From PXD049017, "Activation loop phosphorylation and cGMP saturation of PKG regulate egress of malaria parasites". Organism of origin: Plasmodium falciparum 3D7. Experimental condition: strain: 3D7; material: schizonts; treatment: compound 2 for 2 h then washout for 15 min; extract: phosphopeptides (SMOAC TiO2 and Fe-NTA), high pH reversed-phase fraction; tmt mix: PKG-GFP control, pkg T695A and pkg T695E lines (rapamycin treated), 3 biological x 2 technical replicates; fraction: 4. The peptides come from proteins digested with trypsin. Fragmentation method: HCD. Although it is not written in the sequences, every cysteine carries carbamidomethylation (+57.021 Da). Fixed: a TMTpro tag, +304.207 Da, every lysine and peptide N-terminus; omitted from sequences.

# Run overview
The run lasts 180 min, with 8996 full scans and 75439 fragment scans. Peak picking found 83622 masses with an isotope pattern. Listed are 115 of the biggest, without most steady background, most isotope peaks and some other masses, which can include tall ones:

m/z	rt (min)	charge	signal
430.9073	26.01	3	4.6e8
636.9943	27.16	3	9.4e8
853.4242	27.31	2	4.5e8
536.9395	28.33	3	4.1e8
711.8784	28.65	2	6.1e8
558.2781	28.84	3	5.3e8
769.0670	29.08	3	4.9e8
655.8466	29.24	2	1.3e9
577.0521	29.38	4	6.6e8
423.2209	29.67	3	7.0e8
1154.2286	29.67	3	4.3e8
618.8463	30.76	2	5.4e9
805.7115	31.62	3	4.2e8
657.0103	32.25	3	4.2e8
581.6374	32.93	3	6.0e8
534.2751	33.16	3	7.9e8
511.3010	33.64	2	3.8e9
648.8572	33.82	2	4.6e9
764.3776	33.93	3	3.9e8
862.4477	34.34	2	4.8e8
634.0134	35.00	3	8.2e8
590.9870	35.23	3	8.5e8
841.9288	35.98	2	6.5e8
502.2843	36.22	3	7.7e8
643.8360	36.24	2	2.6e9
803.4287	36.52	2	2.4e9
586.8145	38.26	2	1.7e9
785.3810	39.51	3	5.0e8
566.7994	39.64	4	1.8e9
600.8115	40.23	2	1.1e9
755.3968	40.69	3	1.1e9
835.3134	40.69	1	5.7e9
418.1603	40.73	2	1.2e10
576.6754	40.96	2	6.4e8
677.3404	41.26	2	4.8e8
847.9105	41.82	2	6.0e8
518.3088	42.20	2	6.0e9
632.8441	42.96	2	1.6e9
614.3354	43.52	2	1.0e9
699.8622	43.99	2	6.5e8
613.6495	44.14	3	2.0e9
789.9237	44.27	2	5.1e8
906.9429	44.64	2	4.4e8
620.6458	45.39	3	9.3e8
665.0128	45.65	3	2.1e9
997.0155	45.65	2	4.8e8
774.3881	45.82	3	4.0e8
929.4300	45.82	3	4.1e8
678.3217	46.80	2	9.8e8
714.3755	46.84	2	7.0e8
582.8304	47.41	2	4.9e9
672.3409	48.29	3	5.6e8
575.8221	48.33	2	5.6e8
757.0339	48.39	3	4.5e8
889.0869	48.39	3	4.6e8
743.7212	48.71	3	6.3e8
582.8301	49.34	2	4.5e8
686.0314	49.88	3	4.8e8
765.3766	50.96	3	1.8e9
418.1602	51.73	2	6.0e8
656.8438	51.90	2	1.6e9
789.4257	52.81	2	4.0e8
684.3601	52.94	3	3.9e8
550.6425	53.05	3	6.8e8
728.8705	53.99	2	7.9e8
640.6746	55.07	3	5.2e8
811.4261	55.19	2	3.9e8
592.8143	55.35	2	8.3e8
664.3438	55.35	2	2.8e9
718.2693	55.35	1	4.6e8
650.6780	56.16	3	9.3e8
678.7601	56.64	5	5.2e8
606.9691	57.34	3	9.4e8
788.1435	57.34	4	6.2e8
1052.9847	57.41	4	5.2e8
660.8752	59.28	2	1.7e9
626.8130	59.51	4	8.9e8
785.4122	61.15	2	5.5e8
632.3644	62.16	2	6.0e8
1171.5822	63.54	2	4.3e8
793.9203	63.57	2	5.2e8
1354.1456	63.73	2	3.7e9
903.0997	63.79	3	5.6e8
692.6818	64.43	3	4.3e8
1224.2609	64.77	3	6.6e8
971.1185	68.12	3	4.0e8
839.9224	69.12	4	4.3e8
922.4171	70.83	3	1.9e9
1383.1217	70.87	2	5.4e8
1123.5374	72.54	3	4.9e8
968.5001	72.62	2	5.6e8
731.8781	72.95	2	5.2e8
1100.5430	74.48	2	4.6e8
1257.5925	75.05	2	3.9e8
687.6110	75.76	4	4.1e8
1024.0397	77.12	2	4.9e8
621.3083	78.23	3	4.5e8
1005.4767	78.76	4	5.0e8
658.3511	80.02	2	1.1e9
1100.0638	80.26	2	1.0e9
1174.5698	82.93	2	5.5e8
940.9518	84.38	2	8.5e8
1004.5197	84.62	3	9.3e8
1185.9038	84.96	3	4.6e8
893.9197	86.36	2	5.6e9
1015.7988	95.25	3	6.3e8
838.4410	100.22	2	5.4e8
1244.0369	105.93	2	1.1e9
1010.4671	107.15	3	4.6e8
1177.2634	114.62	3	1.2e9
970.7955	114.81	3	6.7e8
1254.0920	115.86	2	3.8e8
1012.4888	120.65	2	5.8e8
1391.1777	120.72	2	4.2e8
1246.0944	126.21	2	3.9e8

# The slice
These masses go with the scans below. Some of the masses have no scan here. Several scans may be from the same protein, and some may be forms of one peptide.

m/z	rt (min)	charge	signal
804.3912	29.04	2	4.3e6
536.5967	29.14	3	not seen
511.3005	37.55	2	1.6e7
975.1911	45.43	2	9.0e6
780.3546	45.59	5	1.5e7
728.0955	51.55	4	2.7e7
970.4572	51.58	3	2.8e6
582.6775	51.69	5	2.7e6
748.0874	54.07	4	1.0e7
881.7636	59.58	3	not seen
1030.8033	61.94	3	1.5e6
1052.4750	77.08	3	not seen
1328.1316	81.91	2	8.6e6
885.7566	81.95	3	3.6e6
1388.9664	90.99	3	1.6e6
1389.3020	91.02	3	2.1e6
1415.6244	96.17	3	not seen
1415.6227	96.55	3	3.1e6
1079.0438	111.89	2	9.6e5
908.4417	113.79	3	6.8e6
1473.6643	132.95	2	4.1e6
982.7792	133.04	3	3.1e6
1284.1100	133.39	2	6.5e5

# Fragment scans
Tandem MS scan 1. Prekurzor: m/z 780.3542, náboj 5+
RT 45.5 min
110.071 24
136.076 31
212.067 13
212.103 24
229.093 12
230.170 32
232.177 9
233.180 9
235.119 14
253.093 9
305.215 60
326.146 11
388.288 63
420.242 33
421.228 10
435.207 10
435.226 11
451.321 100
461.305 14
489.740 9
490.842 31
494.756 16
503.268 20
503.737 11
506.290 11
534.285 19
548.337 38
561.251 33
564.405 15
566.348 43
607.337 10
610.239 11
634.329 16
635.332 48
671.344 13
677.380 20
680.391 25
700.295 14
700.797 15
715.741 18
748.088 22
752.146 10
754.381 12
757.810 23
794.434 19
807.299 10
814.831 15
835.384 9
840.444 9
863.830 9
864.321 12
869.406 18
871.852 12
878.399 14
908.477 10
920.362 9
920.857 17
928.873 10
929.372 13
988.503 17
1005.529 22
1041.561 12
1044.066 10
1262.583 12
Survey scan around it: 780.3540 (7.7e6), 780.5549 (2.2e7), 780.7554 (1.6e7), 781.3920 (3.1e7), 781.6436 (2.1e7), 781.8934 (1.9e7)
Identified fragments:
110.071 → H immonium
136.076 → Y immonium
212.103 → internal PN
229.093 → internal NN
253.093 → internal DH
305.215 → intact tag
326.146 → internal PNN
420.242 → b1
435.207 → b5-H3PO4++
451.321 → y1
494.756 → y6-NH3++
503.268 → y6++
503.737 → b6-H3PO4++
506.290 → a2
534.285 → b2
548.337 → y2-H2O
561.251 → b7-H3PO4++
566.348 → y2
610.239 → b7++
671.344 → b3
677.380 → internal KDE
680.391 → y3
700.295 → b9-H3PO4++
700.797 → b9-H3PO4++ 13C
754.381 → b4-H3PO4
757.810 → b10-H3PO4++
794.434 → y4
814.831 → b11-H3PO4++
840.444 → internal KDEY
869.406 → b5-H3PO4
871.852 → b12-H3PO4++
908.477 → y5
928.873 → b13-H3PO4++
929.372 → b13-H3PO4++ 13C
988.503 → y6-NH3
1005.529 → y6
Matches:
- DNHT[Phospho]DHDYDDNNNVKDEYPNNNDK - 0.99

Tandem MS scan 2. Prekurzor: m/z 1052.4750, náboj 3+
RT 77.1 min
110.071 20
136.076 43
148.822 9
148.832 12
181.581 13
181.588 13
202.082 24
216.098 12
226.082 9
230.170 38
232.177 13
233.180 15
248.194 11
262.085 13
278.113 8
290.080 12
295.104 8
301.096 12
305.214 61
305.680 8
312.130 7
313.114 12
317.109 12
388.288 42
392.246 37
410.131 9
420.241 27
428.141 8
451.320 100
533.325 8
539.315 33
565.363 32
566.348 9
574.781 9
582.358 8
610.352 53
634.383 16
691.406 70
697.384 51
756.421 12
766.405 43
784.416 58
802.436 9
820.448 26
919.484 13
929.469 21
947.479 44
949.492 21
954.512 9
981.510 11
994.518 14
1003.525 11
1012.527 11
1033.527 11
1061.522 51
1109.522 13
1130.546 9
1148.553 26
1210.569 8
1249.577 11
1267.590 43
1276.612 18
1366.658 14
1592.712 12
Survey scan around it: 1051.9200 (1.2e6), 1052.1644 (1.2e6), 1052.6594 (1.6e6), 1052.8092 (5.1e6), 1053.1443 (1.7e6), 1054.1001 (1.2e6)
Identified fragments:
136.076 → Y immonium
202.082 → internal NS
216.098 → internal SQ
262.085 → internal TC
278.113 → internal YN
290.080 → internal CE
305.214 → intact tag
317.109 → internal NSD
392.246 → b1
451.320 → y1
539.315 → b2
565.363 → y2
582.358 → a3
610.352 → b3
634.383 → y3-H3PO4
691.406 → y4-H3PO4
697.384 → b4
756.421 → a5
766.405 → b5-H2O
784.416 → b5
820.448 → y5-H3PO4
919.484 → a6
929.469 → b6-H2O
947.479 → b6
949.492 → y6-H3PO4
1033.527 → a7
1061.522 → b7
1109.522 → y7-H3PO4
1130.546 → b8-H2O
1148.553 → b8
1210.569 → y8-H3PO4
1267.590 → y9-H3PO4
1276.612 → b9
1366.658 → y10-H3PO4
1592.712 → b12
Matches:
- SFASSYNSQNSDVVGTCEEGS[Phospho]NK - 0.99

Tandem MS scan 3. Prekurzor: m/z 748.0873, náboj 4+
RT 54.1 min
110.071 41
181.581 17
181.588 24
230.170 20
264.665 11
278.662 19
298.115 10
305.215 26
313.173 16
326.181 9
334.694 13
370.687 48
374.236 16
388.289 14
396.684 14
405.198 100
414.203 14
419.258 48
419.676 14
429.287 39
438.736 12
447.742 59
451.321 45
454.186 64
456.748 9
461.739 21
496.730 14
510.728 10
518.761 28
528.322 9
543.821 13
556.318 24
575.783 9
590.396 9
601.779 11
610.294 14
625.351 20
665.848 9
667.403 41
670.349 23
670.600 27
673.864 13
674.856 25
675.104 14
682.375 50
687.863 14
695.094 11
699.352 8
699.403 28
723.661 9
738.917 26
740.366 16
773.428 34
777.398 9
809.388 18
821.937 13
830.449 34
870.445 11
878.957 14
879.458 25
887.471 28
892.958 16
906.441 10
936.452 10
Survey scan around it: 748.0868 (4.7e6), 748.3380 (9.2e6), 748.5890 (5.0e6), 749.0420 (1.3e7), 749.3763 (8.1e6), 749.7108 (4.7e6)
Identified fragments:
110.071 → H immonium
278.662 → b2++
305.215 → intact tag
313.173 → b3-H3PO4++
370.687 → b4-H3PO4++
419.258 → b1
419.676 → b4++
429.287 → y4++
451.321 → y1
454.186 → b5-H3PO4++
510.728 → b6-H3PO4++
528.322 → a2
543.821 → y6++
556.318 → b2
590.396 → y2-NH3
625.351 → y7++
673.864 → y8-NH3++
682.375 → y8++
738.917 → y9++
740.366 → b4-H3PO4
773.428 → y10-H3PO4++
830.449 → y11-H3PO4++
887.471 → y12-H3PO4++
936.452 → y12++
Matches:
- NHS[Phospho]DS[Phospho]INNS[Phospho]INYNDIHRK - 0.99

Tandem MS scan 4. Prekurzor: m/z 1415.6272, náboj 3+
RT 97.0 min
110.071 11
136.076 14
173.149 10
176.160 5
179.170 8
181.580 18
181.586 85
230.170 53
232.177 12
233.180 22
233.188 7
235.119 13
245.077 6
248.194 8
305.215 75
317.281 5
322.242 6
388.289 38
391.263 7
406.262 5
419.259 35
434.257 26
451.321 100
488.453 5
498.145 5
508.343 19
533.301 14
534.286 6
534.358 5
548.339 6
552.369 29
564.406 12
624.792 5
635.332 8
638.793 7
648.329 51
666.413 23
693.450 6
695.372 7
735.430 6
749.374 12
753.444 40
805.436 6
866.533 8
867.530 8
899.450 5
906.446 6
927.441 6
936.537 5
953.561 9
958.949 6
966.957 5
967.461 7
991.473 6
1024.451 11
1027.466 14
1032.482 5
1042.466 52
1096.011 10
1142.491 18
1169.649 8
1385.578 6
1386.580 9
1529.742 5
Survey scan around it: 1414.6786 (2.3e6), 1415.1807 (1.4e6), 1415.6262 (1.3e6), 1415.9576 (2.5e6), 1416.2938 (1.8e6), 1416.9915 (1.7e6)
Identified fragments:
136.076 → Y immonium
305.215 → intact tag
391.263 → a1
419.259 → b1
451.321 → y1
533.301 → b2
534.358 → y2-H2O
552.369 → y2
648.329 → b3
666.413 → y3
735.430 → y4-H2O
749.374 → b4
753.444 → y4
805.436 → internal KDEQ
866.533 → y5
867.530 → y5 13C
936.537 → y6-NH3
953.561 → y6
966.957 → b11++
967.461 → b11++ 13C
1027.466 → b6
1142.491 → b7
1169.649 → y8-H3PO4
1385.578 → b9
1386.580 → b9 13C
Matches:
- NNDTYDDQDKDEQYVDT[Phospho]DDS[Phospho]FSLSNTK - 0.55
- NNDTYDDQDKDEQY[Phospho]VDTDDS[Phospho]FSLSNTK - 0.35
Localization is not certain.

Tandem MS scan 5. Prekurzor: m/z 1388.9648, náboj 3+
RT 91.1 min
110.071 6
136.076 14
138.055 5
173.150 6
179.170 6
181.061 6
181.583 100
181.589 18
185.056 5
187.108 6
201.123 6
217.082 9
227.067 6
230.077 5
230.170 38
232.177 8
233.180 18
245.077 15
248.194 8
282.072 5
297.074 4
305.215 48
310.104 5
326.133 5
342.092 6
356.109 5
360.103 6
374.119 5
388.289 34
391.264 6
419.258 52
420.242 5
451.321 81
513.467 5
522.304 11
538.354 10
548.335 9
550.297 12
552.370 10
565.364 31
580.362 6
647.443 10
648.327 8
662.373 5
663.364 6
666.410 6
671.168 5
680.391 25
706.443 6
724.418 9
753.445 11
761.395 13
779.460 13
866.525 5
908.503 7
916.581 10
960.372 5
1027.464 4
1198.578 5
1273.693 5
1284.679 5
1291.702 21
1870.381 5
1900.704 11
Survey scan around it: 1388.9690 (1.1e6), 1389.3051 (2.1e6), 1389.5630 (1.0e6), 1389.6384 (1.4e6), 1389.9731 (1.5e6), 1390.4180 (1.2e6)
Identified fragments:
136.076 → Y immonium
305.215 → intact tag
391.264 → a1
419.258 → b1
451.321 → y1
552.370 → y2
648.327 → b3
663.364 → internal DKD
666.410 → y3
753.445 → y4
866.525 → y5
1027.464 → b6
1284.679 → y9-H3PO4
Matches:
- NNDTYDDQDKDEQYVDTDDS[Phospho]FSLSNTK - 0.40
- NNDTYDDQDKDEQYVDTDDSFS[Phospho]LSNTK - 0.35
- NNDTYDDQDKDEQY[Phospho]VDTDDSFSLSNTK - 0.05
- anything else - 0.20
Localization is not certain.

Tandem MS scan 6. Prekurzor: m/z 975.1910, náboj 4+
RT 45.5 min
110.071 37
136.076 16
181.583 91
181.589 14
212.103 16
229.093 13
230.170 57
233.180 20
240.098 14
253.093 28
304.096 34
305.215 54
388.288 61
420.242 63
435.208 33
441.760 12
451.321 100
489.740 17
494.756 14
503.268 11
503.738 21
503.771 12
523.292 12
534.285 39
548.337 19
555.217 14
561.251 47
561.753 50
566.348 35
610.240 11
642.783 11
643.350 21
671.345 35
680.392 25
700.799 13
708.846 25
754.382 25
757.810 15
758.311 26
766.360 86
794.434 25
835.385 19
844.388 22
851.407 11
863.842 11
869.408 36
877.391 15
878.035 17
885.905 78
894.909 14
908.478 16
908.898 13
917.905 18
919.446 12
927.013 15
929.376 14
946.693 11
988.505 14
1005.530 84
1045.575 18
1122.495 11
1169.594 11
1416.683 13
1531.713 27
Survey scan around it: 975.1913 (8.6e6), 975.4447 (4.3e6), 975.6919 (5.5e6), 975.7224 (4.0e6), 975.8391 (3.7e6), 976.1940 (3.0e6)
Same neutral mass as scan 1, in a different charge state and at about the same time. The peaks in common include that scan's b7++, y1, y2, y3, y4, y5, y6 and y6++.
Identified fragments:
110.071 → H immonium
136.076 → Y immonium
212.103 → internal PN
229.093 → internal NN
253.093 → internal DH
305.215 → intact tag
420.242 → b1
435.208 → b5-H3PO4++
451.321 → y1
494.756 → y6-NH3++
503.268 → y6++
503.738 → b6-H3PO4++
503.771 → y6++ 13C
534.285 → b2
548.337 → y2-H2O
555.217 → internal PNNND
561.251 → b7-H3PO4++
561.753 → b7-H3PO4++ 13C
566.348 → y2
610.240 → b7++
642.783 → b8-H3PO4++
643.350 → a3
671.345 → b3
680.392 → y3
754.382 → b4-H3PO4
757.810 → b10-H3PO4++
758.311 → b10-H3PO4++ 13C
794.434 → y4
869.408 → b5-H3PO4
908.478 → y5
988.505 → y6-NH3
1005.530 → y6
Matches:
- DNHT[Phospho]DHDYDDNNNVKDEYPNNNDK - 0.99

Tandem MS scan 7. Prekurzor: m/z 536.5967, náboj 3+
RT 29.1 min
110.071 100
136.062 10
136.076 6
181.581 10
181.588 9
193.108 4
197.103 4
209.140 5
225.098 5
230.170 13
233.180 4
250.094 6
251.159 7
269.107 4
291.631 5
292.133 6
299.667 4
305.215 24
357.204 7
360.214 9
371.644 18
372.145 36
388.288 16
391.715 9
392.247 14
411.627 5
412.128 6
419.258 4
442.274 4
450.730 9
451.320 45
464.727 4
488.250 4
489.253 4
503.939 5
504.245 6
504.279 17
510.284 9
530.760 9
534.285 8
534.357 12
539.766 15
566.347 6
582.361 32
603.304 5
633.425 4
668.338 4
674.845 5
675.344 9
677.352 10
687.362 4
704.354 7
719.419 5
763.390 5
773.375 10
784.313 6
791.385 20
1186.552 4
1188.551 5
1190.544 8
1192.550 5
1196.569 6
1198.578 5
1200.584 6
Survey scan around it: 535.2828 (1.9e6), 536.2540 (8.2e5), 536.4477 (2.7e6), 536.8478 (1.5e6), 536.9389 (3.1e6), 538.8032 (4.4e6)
Identified fragments:
110.071 → H immonium
305.215 → intact tag
360.214 → y3++
419.258 → b1
451.320 → y1
464.727 → b6-H3PO4++
503.939 → p-H3PO4+++
534.285 → b2
582.361 → y2
603.304 → b3-H3PO4
704.354 → b4-H3PO4
719.419 → y3
784.313 → b4-H2O
791.385 → b5-H3PO4
Matches:
- NDS[Phospho]TSHMK - 0.80
- NDST[Phospho]SHMK - 0.10
- NDSTS[Phospho]HMK - 0.05
Localization is not certain.

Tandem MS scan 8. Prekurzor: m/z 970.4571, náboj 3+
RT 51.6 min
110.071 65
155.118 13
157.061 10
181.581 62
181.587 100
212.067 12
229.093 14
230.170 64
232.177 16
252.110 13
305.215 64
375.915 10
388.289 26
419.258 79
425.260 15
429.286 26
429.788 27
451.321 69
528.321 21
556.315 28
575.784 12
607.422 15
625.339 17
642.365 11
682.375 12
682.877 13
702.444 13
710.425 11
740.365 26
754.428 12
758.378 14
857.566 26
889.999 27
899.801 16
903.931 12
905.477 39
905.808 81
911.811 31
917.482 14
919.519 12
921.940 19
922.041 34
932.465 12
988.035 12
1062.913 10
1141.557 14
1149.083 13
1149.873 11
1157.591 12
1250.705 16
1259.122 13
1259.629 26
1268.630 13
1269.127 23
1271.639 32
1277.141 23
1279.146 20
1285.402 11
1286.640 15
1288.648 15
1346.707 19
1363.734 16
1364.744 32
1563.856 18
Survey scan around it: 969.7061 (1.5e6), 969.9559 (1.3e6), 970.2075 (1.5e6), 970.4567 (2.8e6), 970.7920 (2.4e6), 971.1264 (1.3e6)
Compared with scan 3, this peptide measures about 79.97 Da lighter. Shared peaks include scan 3's b1, b2, y1, y4++ and y8++.
Identified fragments:
110.071 → H immonium
305.215 → intact tag
419.258 → b1
429.286 → y4++
429.788 → y4++ 13C
451.321 → y1
528.321 → a2
556.315 → b2
607.422 → y2
625.339 → b3-H3PO4
682.375 → y8++
682.877 → y8++ 13C
740.365 → b4-H3PO4
857.566 → y4
1346.707 → y8-NH3
1363.734 → y8
1563.856 → y10
Matches:
- NHS[Phospho]DS[Phospho]INNSINYNDIHRK - 0.60
- NHSDS[Phospho]INNS[Phospho]INYNDIHRK - 0.25
- NHS[Phospho]DSINNS[Phospho]INYNDIHRK - 0.10
Localization is not certain.

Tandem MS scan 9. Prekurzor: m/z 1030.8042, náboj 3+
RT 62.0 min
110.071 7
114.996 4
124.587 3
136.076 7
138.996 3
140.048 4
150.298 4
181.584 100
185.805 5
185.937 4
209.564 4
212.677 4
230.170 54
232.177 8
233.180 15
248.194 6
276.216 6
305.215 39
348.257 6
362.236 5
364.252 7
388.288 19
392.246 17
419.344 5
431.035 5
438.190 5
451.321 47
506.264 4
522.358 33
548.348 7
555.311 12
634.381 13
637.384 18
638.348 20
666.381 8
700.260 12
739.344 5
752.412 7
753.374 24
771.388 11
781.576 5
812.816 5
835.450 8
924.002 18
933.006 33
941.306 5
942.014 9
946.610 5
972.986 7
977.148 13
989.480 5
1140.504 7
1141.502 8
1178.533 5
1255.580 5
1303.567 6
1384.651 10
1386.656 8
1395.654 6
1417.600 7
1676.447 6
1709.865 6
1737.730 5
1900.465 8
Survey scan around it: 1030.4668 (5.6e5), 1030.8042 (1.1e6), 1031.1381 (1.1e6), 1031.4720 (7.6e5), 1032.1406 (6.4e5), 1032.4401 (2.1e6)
Identified fragments:
136.076 → Y immonium
305.215 → intact tag
364.252 → a1
392.246 → b1
451.321 → y1
522.358 → y2
555.311 → b2
634.381 → y6-CH4SO++
637.384 → y3
638.348 → b3-H3PO4
666.381 → y6++
752.412 → y4
753.374 → b4-H3PO4
835.450 → y5-CH4SO
1140.504 → b7-H3PO4
1141.502 → b7-H3PO4 13C
1178.533 → b14-H3PO4++
1303.567 → b8-H3PO4
1417.600 → b9-H3PO4
Matches:
- SYT[Phospho]DEEEYNEDKM[Oxidation]DDAK - 0.98

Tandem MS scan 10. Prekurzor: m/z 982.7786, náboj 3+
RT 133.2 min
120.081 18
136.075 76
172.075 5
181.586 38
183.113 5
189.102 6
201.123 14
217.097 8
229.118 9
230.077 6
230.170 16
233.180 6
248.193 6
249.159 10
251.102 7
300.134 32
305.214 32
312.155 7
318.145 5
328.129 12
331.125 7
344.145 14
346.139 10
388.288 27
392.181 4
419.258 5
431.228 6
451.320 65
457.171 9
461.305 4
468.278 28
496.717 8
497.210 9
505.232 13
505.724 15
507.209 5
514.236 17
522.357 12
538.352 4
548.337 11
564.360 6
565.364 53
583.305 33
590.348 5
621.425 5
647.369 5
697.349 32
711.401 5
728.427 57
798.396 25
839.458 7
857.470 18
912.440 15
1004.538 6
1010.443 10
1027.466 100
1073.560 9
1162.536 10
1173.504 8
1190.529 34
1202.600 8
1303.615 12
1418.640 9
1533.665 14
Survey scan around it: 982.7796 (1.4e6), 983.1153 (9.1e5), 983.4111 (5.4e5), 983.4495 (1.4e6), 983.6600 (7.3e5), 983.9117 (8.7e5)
Identified fragments:
120.081 → F immonium
136.075 → Y immonium
201.123 → internal LD-CO
229.118 → internal LD
230.077 → internal DN
305.214 → intact tag
331.125 → internal DNT
344.145 → internal LDD
392.181 → internal DYL
451.320 → y1
468.278 → b1
507.209 → internal DYLD
548.337 → y2-NH3
565.364 → y2
583.305 → b2
697.349 → b3
711.401 → y3-NH3
728.427 → y3
798.396 → b4
839.458 → y4-H2O
857.470 → y4
912.440 → b5
1004.538 → y5
1010.443 → b6-NH3
1027.466 → b6
1073.560 → y6-H3PO4
1162.536 → a7
1173.504 → b7-NH3
1190.529 → b7
1202.600 → y7-H3PO4
1303.615 → b8
1418.640 → b9
1533.665 → b10
Matches:
- YDNTNDYLDDLES[Phospho]FEYNK - 0.99

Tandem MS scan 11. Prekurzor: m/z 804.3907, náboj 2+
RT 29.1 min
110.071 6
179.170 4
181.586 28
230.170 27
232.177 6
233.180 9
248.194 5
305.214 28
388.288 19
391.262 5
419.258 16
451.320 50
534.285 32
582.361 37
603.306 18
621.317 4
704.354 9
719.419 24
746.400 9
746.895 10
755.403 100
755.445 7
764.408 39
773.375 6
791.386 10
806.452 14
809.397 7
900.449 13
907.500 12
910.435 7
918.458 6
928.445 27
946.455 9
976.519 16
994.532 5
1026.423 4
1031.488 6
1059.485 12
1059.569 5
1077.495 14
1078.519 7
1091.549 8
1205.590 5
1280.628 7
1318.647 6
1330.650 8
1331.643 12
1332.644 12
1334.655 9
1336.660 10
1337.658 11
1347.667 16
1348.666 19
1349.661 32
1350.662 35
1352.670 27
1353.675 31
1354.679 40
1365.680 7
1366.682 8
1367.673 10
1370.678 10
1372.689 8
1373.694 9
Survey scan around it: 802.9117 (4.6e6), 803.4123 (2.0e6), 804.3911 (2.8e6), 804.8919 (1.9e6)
Identified fragments:
110.071 → H immonium
305.214 → intact tag
391.262 → a1
419.258 → b1
451.320 → y1
534.285 → b2
582.361 → y2
603.306 → b3-H3PO4
704.354 → b4-H3PO4
719.419 → y3
755.403 → p-H3PO4++
791.386 → b5-H3PO4
806.452 → y4
907.500 → y5
928.445 → b6-H3PO4
976.519 → y6-H3PO4
1026.423 → b6
1059.485 → b7-H3PO4
1091.549 → y7-H3PO4
Matches:
- NDS[Phospho]TSHMK - 0.80
- NDST[Phospho]SHMK - 0.15
Localization is not certain.

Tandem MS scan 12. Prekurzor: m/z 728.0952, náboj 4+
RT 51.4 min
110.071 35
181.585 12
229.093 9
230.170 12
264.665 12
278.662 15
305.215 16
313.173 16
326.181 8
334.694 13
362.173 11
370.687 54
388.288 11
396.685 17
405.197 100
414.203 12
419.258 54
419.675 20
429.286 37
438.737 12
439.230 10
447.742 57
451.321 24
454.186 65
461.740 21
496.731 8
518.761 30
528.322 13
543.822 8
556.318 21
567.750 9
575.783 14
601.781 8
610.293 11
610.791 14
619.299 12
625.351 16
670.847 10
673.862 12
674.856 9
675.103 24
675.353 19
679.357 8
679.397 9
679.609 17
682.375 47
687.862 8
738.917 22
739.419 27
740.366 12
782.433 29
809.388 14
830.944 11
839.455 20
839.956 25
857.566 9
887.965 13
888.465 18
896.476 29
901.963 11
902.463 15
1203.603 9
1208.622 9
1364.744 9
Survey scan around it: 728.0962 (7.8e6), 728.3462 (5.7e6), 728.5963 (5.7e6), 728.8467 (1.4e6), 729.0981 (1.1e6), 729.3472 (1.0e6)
Against scan 3, the neutral mass is about 79.97 Da lighter. Shared peaks include scan 3's b2++, b4++, y1, y4++, y6++, y7++, y8++ and y9++. Shifted by that mass, divided by the ion's charge: that scan's y12++ to 896.476.
Identified fragments:
110.071 → H immonium
229.093 → internal NN
278.662 → b2++
305.215 → intact tag
313.173 → b3-H3PO4++
370.687 → b4-H3PO4++
419.258 → b1
419.675 → b4++
429.286 → y4++
451.321 → y1
454.186 → b5-H3PO4++
528.322 → a2
543.822 → y6++
556.318 → b2
567.750 → b7-H3PO4++
625.351 → y7++
673.862 → y8-NH3++
682.375 → y8++
738.917 → y9++
739.419 → y9++ 13C
740.366 → b4-H3PO4
782.433 → y10++
830.944 → y11-NH3++
839.455 → y11++
839.956 → y11++ 13C
857.566 → y4
887.965 → y12-NH3++
888.465 → y12-NH3++ 13C
896.476 → y12++
Matches:
- NHS[Phospho]DS[Phospho]INNSINYNDIHRK - 0.99

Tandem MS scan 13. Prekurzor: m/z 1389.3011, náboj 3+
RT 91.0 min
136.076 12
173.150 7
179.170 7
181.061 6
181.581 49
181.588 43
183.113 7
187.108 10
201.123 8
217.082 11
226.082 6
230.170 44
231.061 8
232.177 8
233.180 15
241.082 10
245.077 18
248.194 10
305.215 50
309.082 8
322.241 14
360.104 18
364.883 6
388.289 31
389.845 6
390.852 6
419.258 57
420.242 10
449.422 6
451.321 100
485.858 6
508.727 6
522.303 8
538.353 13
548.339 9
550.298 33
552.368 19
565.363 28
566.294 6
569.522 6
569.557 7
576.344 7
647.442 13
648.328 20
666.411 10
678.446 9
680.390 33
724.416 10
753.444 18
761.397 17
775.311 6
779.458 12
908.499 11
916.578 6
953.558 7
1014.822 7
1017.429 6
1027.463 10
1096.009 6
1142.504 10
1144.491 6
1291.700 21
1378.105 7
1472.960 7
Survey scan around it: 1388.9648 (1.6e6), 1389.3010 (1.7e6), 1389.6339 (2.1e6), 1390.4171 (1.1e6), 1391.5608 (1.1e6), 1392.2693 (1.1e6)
Identified fragments:
136.076 → Y immonium
305.215 → intact tag
419.258 → b1
451.321 → y1
552.368 → y2
648.328 → b3
666.411 → y3
753.444 → y4
953.558 → y6
1027.463 → b6
1142.504 → b7
Matches:
- NNDTYDDQDKDEQYVDTDDS[Phospho]FSLSNTK as its M+1 isotope - 0.45
- NNDTYDDQDKDEQY[Phospho]VDTDDSFSLSNTK as its M+1 isotope - 0.20
- NNDTYDDQDKDEQYVDT[Phospho]DDSFSLSNTK as its M+1 isotope - 0.15
- anything else - 0.20
Localization is not certain.

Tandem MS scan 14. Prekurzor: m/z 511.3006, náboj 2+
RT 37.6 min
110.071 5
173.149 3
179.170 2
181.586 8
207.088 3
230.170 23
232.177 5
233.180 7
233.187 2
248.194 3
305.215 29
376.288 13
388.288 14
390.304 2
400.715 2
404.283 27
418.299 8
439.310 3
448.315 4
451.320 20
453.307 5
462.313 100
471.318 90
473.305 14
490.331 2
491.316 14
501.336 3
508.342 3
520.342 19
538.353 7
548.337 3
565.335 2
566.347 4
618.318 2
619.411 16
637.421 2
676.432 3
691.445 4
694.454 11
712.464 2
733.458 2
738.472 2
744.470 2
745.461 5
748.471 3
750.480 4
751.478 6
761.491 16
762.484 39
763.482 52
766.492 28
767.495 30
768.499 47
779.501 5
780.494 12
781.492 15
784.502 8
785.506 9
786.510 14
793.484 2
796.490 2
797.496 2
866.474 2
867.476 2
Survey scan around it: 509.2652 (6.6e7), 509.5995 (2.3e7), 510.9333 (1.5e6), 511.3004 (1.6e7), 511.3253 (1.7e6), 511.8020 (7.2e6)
Identified fragments: none made
Matches: none found

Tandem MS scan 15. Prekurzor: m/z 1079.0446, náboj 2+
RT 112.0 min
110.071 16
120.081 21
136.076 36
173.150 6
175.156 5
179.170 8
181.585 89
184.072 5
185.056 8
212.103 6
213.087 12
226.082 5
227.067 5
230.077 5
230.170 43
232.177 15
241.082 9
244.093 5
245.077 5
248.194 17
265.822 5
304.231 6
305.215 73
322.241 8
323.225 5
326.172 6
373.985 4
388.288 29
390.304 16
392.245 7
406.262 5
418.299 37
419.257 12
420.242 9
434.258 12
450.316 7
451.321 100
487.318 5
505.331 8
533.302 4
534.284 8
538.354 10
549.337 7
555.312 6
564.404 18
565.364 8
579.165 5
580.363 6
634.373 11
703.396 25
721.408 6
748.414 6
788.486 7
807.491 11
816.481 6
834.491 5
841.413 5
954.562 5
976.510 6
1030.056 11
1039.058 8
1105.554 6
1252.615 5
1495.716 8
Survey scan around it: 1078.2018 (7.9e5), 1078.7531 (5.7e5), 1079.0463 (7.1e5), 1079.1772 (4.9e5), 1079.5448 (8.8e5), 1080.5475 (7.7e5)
Identified fragments:
120.081 → F immonium
305.215 → intact tag
390.304 → a1
418.299 → b1
451.321 → y1
487.318 → b2-H2O
505.331 → b2
533.302 → y6-H2O++
564.404 → y2
634.373 → b3
703.396 → b4-H3PO4
807.491 → y4
816.481 → b5-H3PO4
954.562 → y5
976.510 → b6-H3PO4
1030.056 → p-H3PO4++
1105.554 → b7-H3PO4
1252.615 → b8-H3PO4
1495.716 → b10-H3PO4
Matches:
- LSES[Phospho]ICEFNELK - 0.99

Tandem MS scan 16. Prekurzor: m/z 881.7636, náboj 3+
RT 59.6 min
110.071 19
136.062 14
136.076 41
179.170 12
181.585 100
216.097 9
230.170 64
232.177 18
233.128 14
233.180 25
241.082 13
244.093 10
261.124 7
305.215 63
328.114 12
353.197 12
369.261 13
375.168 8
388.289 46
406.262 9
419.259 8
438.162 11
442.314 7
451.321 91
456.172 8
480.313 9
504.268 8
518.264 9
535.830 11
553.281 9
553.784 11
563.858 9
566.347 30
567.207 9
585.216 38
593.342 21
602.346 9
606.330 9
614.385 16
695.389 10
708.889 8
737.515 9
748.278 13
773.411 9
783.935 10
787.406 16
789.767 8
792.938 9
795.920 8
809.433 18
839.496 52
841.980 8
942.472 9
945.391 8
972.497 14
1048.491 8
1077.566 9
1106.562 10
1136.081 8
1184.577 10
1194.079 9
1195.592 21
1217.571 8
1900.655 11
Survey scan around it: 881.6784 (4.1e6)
Identified fragments:
136.076 → Y immonium
305.215 → intact tag
369.261 → b1++
451.321 → y1
535.830 → b4-H3PO4++
566.347 → y2
593.342 → b5-H3PO4++
695.389 → y3
737.515 → b1
809.433 → y4
972.497 → y5
Matches:
- KSYT[Phospho]DEEEYNEDK as its M+1 isotope - 0.65
- KS[Phospho]YTDEEEYNEDK as its M+1 isotope - 0.20
Localization is not certain.

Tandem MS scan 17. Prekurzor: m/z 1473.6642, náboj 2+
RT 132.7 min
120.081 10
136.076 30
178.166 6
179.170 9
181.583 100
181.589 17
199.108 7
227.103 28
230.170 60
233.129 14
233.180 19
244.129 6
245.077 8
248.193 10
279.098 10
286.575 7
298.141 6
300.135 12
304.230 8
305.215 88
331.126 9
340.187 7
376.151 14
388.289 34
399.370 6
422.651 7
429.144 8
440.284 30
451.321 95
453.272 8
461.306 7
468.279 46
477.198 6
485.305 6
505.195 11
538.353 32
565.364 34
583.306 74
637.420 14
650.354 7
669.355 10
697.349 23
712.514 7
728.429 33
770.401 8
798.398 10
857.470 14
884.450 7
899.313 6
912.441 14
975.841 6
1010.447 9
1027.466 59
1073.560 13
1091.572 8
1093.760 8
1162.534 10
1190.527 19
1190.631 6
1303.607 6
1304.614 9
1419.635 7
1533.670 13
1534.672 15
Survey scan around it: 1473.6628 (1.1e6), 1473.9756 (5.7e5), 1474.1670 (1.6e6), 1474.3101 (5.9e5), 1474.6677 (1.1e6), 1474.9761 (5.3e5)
Same neutral mass as scan 10, in a different charge state. Recurring here: that scan's b6, b7, b8, b10, y1, y2, y3 and y4.
Identified fragments:
120.081 → F immonium
136.076 → Y immonium
279.098 → internal DY
305.215 → intact tag
331.126 → internal DNT
440.284 → a1
451.321 → y1
468.279 → b1
565.364 → y2
583.306 → b2
669.355 → a3
697.349 → b3
728.429 → y3
770.401 → a4
798.398 → b4
857.470 → y4
884.450 → a5
912.441 → b5
1010.447 → b6-NH3
1027.466 → b6
1073.560 → y6-H3PO4
1162.534 → a7
1190.527 → b7
1303.607 → b8
1304.614 → b8 13C
1533.670 → b10
1534.672 → b10 13C
Matches:
- YDNTNDYLDDLES[Phospho]FEYNK - 0.99

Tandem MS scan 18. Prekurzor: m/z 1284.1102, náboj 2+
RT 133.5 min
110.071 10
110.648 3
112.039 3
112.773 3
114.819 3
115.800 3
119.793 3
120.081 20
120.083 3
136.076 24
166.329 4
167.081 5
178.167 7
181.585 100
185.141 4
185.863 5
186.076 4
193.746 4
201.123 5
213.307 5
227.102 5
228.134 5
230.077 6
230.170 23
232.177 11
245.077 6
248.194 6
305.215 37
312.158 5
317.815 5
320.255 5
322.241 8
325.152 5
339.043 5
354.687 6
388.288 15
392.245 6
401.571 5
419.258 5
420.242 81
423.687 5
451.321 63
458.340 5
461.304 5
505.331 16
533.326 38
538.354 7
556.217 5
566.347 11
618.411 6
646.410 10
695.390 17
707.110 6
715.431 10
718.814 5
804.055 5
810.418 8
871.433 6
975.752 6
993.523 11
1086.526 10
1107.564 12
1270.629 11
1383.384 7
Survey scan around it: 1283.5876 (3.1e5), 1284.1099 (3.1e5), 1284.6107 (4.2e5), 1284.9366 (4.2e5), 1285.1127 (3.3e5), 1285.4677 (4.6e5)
Identified fragments:
120.081 → F immonium
136.076 → Y immonium
230.077 → internal DN
245.077 → internal ED
305.215 → intact tag
392.245 → a1
420.242 → b1
451.321 → y1
505.331 → a2
533.326 → b2
566.347 → y2
618.411 → a3
646.410 → b3
695.390 → y3
715.431 → b4-H3PO4
810.418 → y4
993.523 → b6-H3PO4
1086.526 → y6
1107.564 → b7-H3PO4
1270.629 → b8-H3PO4
Matches:
- DIIS[Phospho]YDNYIFEDEDK - 0.99

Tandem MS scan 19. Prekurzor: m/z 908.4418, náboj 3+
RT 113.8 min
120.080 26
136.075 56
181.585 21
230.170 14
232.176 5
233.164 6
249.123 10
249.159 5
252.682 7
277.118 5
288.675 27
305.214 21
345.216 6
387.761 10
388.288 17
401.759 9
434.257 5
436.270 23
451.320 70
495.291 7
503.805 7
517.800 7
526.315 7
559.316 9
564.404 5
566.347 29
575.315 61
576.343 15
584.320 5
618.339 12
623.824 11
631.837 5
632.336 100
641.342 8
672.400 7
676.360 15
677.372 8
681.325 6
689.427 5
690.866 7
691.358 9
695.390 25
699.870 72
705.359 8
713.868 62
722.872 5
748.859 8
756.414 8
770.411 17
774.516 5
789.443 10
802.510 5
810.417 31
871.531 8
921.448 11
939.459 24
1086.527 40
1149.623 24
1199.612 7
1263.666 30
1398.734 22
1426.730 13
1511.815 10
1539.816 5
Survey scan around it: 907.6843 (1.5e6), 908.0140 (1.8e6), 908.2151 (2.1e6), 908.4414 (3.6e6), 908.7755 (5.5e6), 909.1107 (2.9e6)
Against scan 18, this peptide measures about 156.10 Da heavier. Recurring here: that scan's y1, y2, y3, y4 and y6. Moved by the same mass: that scan's b1 to 576.343 (b2 here), b2 to 689.427 (b3 here), b3 to 802.510 (b4 here).
Identified fragments:
120.080 → F immonium
136.075 → Y immonium
249.123 → internal FE-CO
277.118 → internal FE
288.675 → b2++
305.214 → intact tag
345.216 → b3++
401.759 → b4++
436.270 → b5-H3PO4++
451.320 → y1
517.800 → b6-H3PO4++
559.316 → b2-NH3
566.347 → y2
575.315 → b7-H3PO4++
576.343 → b2
632.336 → b8-H3PO4++
672.400 → b3-NH3
681.325 → b8++
689.427 → b3
695.390 → y3
713.868 → b9-H3PO4++
770.411 → b10-H3PO4++
774.516 → a4
802.510 → b4
810.417 → y4
871.531 → b5-H3PO4
921.448 → y5-H2O
939.459 → y5
1086.527 → y6
1149.623 → b7-H3PO4
1199.612 → y7
1263.666 → b8-H3PO4
1426.730 → b9-H3PO4
1539.816 → b10-H3PO4
Matches:
- RDIIS[Phospho]YDNYIFEDEDK - 0.99

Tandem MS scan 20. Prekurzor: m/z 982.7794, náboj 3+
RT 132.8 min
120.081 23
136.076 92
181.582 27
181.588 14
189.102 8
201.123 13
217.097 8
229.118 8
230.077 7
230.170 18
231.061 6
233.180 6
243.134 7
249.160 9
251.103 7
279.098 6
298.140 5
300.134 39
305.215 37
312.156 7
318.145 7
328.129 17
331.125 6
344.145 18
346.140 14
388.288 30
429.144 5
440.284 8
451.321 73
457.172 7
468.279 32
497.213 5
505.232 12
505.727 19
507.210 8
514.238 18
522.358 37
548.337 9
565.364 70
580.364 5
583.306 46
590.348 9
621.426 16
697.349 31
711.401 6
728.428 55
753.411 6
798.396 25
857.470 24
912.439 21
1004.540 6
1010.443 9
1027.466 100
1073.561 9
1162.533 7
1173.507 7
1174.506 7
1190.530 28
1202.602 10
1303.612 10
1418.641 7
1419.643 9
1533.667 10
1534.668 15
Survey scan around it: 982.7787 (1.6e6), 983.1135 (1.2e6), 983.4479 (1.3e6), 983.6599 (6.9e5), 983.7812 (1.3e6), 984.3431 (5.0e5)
Same precursor as scan 10 and at about the same time. The peaks in common include scan 10's b8, b9, b10, y1, y2, y3, y4 and y5.
Identified fragments:
120.081 → F immonium
136.076 → Y immonium
201.123 → internal LD-CO
229.118 → internal LD
230.077 → internal DN
231.061 → internal DD
243.134 → internal LE
251.103 → internal DY-CO
279.098 → internal DY
305.215 → intact tag
331.125 → internal DNT
344.145 → internal LDD
440.284 → a1
451.321 → y1
468.279 → b1
507.210 → internal DYLD
548.337 → y2-NH3
565.364 → y2
583.306 → b2
697.349 → b3
711.401 → y3-NH3
728.428 → y3
798.396 → b4
857.470 → y4
912.439 → b5
1004.540 → y5
1010.443 → b6-NH3
1027.466 → b6
1073.561 → y6-H3PO4
1162.533 → a7
1173.507 → b7-NH3
1174.506 → b7-NH3 13C
1190.530 → b7
1202.602 → y7-H3PO4
1303.612 → b8
1418.641 → b9
1419.643 → b9 13C
1533.667 → b10
1534.668 → b10 13C
Matches:
- YDNTNDYLDDLES[Phospho]FEYNK - 0.99

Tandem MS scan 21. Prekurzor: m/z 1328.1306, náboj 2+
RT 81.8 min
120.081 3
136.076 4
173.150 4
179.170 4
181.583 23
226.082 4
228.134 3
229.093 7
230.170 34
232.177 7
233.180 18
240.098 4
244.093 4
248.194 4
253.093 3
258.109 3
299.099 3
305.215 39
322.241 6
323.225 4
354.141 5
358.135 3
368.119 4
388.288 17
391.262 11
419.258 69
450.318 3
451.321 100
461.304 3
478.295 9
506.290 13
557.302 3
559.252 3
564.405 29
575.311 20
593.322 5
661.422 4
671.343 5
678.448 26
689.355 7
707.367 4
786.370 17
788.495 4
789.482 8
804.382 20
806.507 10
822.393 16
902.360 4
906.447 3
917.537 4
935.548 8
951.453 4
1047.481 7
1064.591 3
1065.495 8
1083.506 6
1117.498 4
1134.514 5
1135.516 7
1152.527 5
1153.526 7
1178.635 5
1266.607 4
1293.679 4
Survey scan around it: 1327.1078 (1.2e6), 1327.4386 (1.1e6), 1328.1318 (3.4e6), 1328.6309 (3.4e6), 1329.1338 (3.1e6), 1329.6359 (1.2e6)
Identified fragments:
120.081 → F immonium
226.082 → internal NE-H2O
228.134 → internal LN
229.093 → internal NN
240.098 → internal EQ-H2O
244.093 → internal NE
258.109 → internal EQ
305.215 → intact tag
358.135 → internal NNE
391.262 → a1
419.258 → b1
451.321 → y1
478.295 → a2
506.290 → b2
564.405 → y2
575.311 → b3-H2O
593.322 → b3
661.422 → y3-NH3
678.448 → y3
689.355 → b4-H2O
707.367 → b4
788.495 → y4-H2O
789.482 → y4-NH3
804.382 → b5-H2O
806.507 → y4
822.393 → b5
917.537 → y5-H2O
935.548 → y5
951.453 → b6-H2O
1064.591 → y6
1065.495 → b7-H2O
1083.506 → b7
1152.527 → b8-H3PO4
1153.526 → b8-H3PO4 13C
1178.635 → y7
Matches:
- NSSNDFNS[Phospho]LNNEEQNIK - 0.95
- NSS[Phospho]NDFNSLNNEEQNIK - 0.05
Localization is not certain.

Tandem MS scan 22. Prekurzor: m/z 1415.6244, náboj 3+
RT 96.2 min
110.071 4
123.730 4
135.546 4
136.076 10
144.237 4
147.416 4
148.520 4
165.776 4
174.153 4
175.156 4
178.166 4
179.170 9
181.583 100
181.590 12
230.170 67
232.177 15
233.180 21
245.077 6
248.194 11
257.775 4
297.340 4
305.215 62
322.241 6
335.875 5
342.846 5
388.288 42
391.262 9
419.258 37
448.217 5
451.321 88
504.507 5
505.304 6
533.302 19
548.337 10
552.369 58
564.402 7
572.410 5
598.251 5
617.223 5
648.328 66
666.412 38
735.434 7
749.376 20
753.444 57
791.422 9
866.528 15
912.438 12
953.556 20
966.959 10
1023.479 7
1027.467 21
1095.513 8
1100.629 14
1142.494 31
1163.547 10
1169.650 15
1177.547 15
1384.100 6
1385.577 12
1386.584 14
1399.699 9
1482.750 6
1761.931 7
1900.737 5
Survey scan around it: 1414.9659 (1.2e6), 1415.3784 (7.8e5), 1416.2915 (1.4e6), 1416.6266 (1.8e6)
Identified fragments:
136.076 → Y immonium
245.077 → internal DE
305.215 → intact tag
391.262 → a1
419.258 → b1
451.321 → y1
505.304 → a2
533.302 → b2
548.337 → internal DK
552.369 → y2
648.328 → b3
666.412 → y3
735.434 → y4-H2O
749.376 → b4
753.444 → y4
791.422 → internal DQDK
866.528 → y5
912.438 → b5
953.556 → y6
966.959 → b11++
1027.467 → b6
1095.513 → b13++
1100.629 → y7
1142.494 → b7
1169.650 → y8-H3PO4
1385.577 → b9
1386.584 → b9 13C
1399.699 → y10-H3PO4
Matches:
- NNDTYDDQDKDEQYVDT[Phospho]DDS[Phospho]FSLSNTK - 0.60
- NNDTYDDQDKDEQY[Phospho]VDTDDS[Phospho]FSLSNTK - 0.40
Localization is not certain.

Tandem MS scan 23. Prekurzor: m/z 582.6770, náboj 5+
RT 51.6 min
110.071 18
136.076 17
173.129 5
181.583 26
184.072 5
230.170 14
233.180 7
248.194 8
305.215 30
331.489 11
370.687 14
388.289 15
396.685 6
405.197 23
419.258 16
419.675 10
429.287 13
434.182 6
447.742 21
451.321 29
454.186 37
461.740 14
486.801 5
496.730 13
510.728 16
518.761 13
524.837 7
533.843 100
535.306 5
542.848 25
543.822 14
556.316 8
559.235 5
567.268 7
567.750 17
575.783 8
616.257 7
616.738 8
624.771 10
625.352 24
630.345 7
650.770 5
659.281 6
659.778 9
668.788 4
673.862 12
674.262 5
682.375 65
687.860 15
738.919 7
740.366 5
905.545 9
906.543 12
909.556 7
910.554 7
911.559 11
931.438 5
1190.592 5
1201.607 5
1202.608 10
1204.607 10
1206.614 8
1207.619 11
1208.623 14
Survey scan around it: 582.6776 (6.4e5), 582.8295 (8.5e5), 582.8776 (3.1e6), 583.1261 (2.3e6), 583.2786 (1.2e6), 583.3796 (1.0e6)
Same neutral mass as scan 12, in a different charge state and at about the same time. Recurring here: scan 12's b2, b4++, y1, y4++, y6++, y7++, y8++ and y9++.
Identified fragments:
110.071 → H immonium
136.076 → Y immonium
305.215 → intact tag
370.687 → b4-H3PO4++
419.258 → b1
419.675 → b4++
429.287 → y4++
451.321 → y1
454.186 → b5-H3PO4++
486.801 → y5++
510.728 → b6-H3PO4++
535.306 → y6-NH3++
543.822 → y6++
556.316 → b2
567.750 → b7-H3PO4++
616.738 → b7++
624.771 → b8-H3PO4++
625.352 → y7++
673.862 → y8-NH3++
682.375 → y8++
738.919 → y9++
740.366 → b4-H3PO4
Matches:
- NHS[Phospho]DS[Phospho]INNSINYNDIHRK - 0.99

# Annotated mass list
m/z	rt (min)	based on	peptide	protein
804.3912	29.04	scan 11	NDS[Phospho]TSHMK (site uncertain)	Ubiquitin carboxyl-terminal hydrolase 1, putative (Q8I296)
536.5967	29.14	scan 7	NDS[Phospho]TSHMK (site uncertain)	Ubiquitin carboxyl-terminal hydrolase 1, putative (Q8I296)
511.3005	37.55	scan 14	unknown	-
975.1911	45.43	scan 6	DNHT[Phospho]DHDYDDNNNVKDEYPNNNDK	glutamate synthase (NADH) (Q8ILB1)
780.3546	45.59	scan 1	DNHT[Phospho]DHDYDDNNNVKDEYPNNNDK	glutamate synthase (NADH) (Q8ILB1)
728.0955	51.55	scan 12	NHS[Phospho]DS[Phospho]INNSINYNDIHRK	Ubiquitin carboxyl-terminal hydrolase 1, putative (Q8I296)
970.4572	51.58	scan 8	NHS[Phospho]DS[Phospho]INNSINYNDIHRK (site uncertain)	Ubiquitin carboxyl-terminal hydrolase 1, putative (Q8I296)
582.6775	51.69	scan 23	NHS[Phospho]DS[Phospho]INNSINYNDIHRK	Ubiquitin carboxyl-terminal hydrolase 1, putative (Q8I296)
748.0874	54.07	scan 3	NHS[Phospho]DS[Phospho]INNS[Phospho]INYNDIHRK	Ubiquitin carboxyl-terminal hydrolase 1, putative (Q8I296)
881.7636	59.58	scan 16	KSYT[Phospho]DEEEYNEDK as its M+1 isotope (site uncertain)	BTB/POZ domain-containing protein, putative (A0A144A4I8)
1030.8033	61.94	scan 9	SYT[Phospho]DEEEYNEDKM[Oxidation]DDAK	BTB/POZ domain-containing protein, putative (A0A144A4I8)
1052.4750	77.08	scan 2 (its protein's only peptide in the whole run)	SFASSYNSQNSDVVGTCEEGS[Phospho]NK	Uncharacterized protein (Q8IEK2) (rests on one peptide)
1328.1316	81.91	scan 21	NSSNDFNS[Phospho]LNNEEQNIK (site uncertain)	glutamate synthase (NADH) (Q8ILB1)
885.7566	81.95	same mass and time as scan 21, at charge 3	NSSNDFNS[Phospho]LNNEEQNIK (site uncertain)	glutamate synthase (NADH) (Q8ILB1)
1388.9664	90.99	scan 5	NNDTYDDQDKDEQYVDTDDS[Phospho]FSLSNTK (only a guess)	Ubiquitin carboxyl-terminal hydrolase 1, putative (Q8I296), if the peptide is right
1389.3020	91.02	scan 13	NNDTYDDQDKDEQYVDTDDS[Phospho]FSLSNTK as its M+1 isotope (only a guess)	Ubiquitin carboxyl-terminal hydrolase 1, putative (Q8I296), if the peptide is right
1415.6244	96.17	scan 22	NNDTYDDQDKDEQYVDT[Phospho]DDS[Phospho]FSLSNTK (site uncertain)	Ubiquitin carboxyl-terminal hydrolase 1, putative (Q8I296)
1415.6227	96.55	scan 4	NNDTYDDQDKDEQYVDT[Phospho]DDS[Phospho]FSLSNTK (site uncertain)	Ubiquitin carboxyl-terminal hydrolase 1, putative (Q8I296)
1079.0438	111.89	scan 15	LSES[Phospho]ICEFNELK	BTB/POZ domain-containing protein, putative (A0A144A4I8)
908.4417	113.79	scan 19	RDIIS[Phospho]YDNYIFEDEDK	Ubiquitin carboxyl-terminal hydrolase 1, putative (Q8I296)
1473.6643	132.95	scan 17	YDNTNDYLDDLES[Phospho]FEYNK	Ubiquitin carboxyl-terminal hydrolase 1, putative (Q8I296)
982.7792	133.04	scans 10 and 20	YDNTNDYLDDLES[Phospho]FEYNK	Ubiquitin carboxyl-terminal hydrolase 1, putative (Q8I296)
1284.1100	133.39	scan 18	DIIS[Phospho]YDNYIFEDEDK	Ubiquitin carboxyl-terminal hydrolase 1, putative (Q8I296)

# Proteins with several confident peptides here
- Scans 1, 6 and 21: 2 peptides of glutamate synthase (NADH) (PF3D7_1435300, Q8ILB1). These scans cover residues 1721-1744 and 2163-2179 of its 3106 residues.
- Scans 3, 4, 7, 8, 10, 11, 12, 17, 18, 19, 20, 22 and 23: 6 peptides of Ubiquitin carboxyl-terminal hydrolase 1, putative (PF3D7_0104300, Q8I296). These scans cover residues 100-126, 132-147, 157-164, 223-240 and 426-443 of its 3499 residues. Scans 5 and 13 may belong here too.
- Scans 9, 15 and 16: 3 peptides of BTB/POZ domain-containing protein, putative (PF3D7_1238700, A0A144A4I8). These scans cover residues 142-153 and 191-208 of its 505 residues.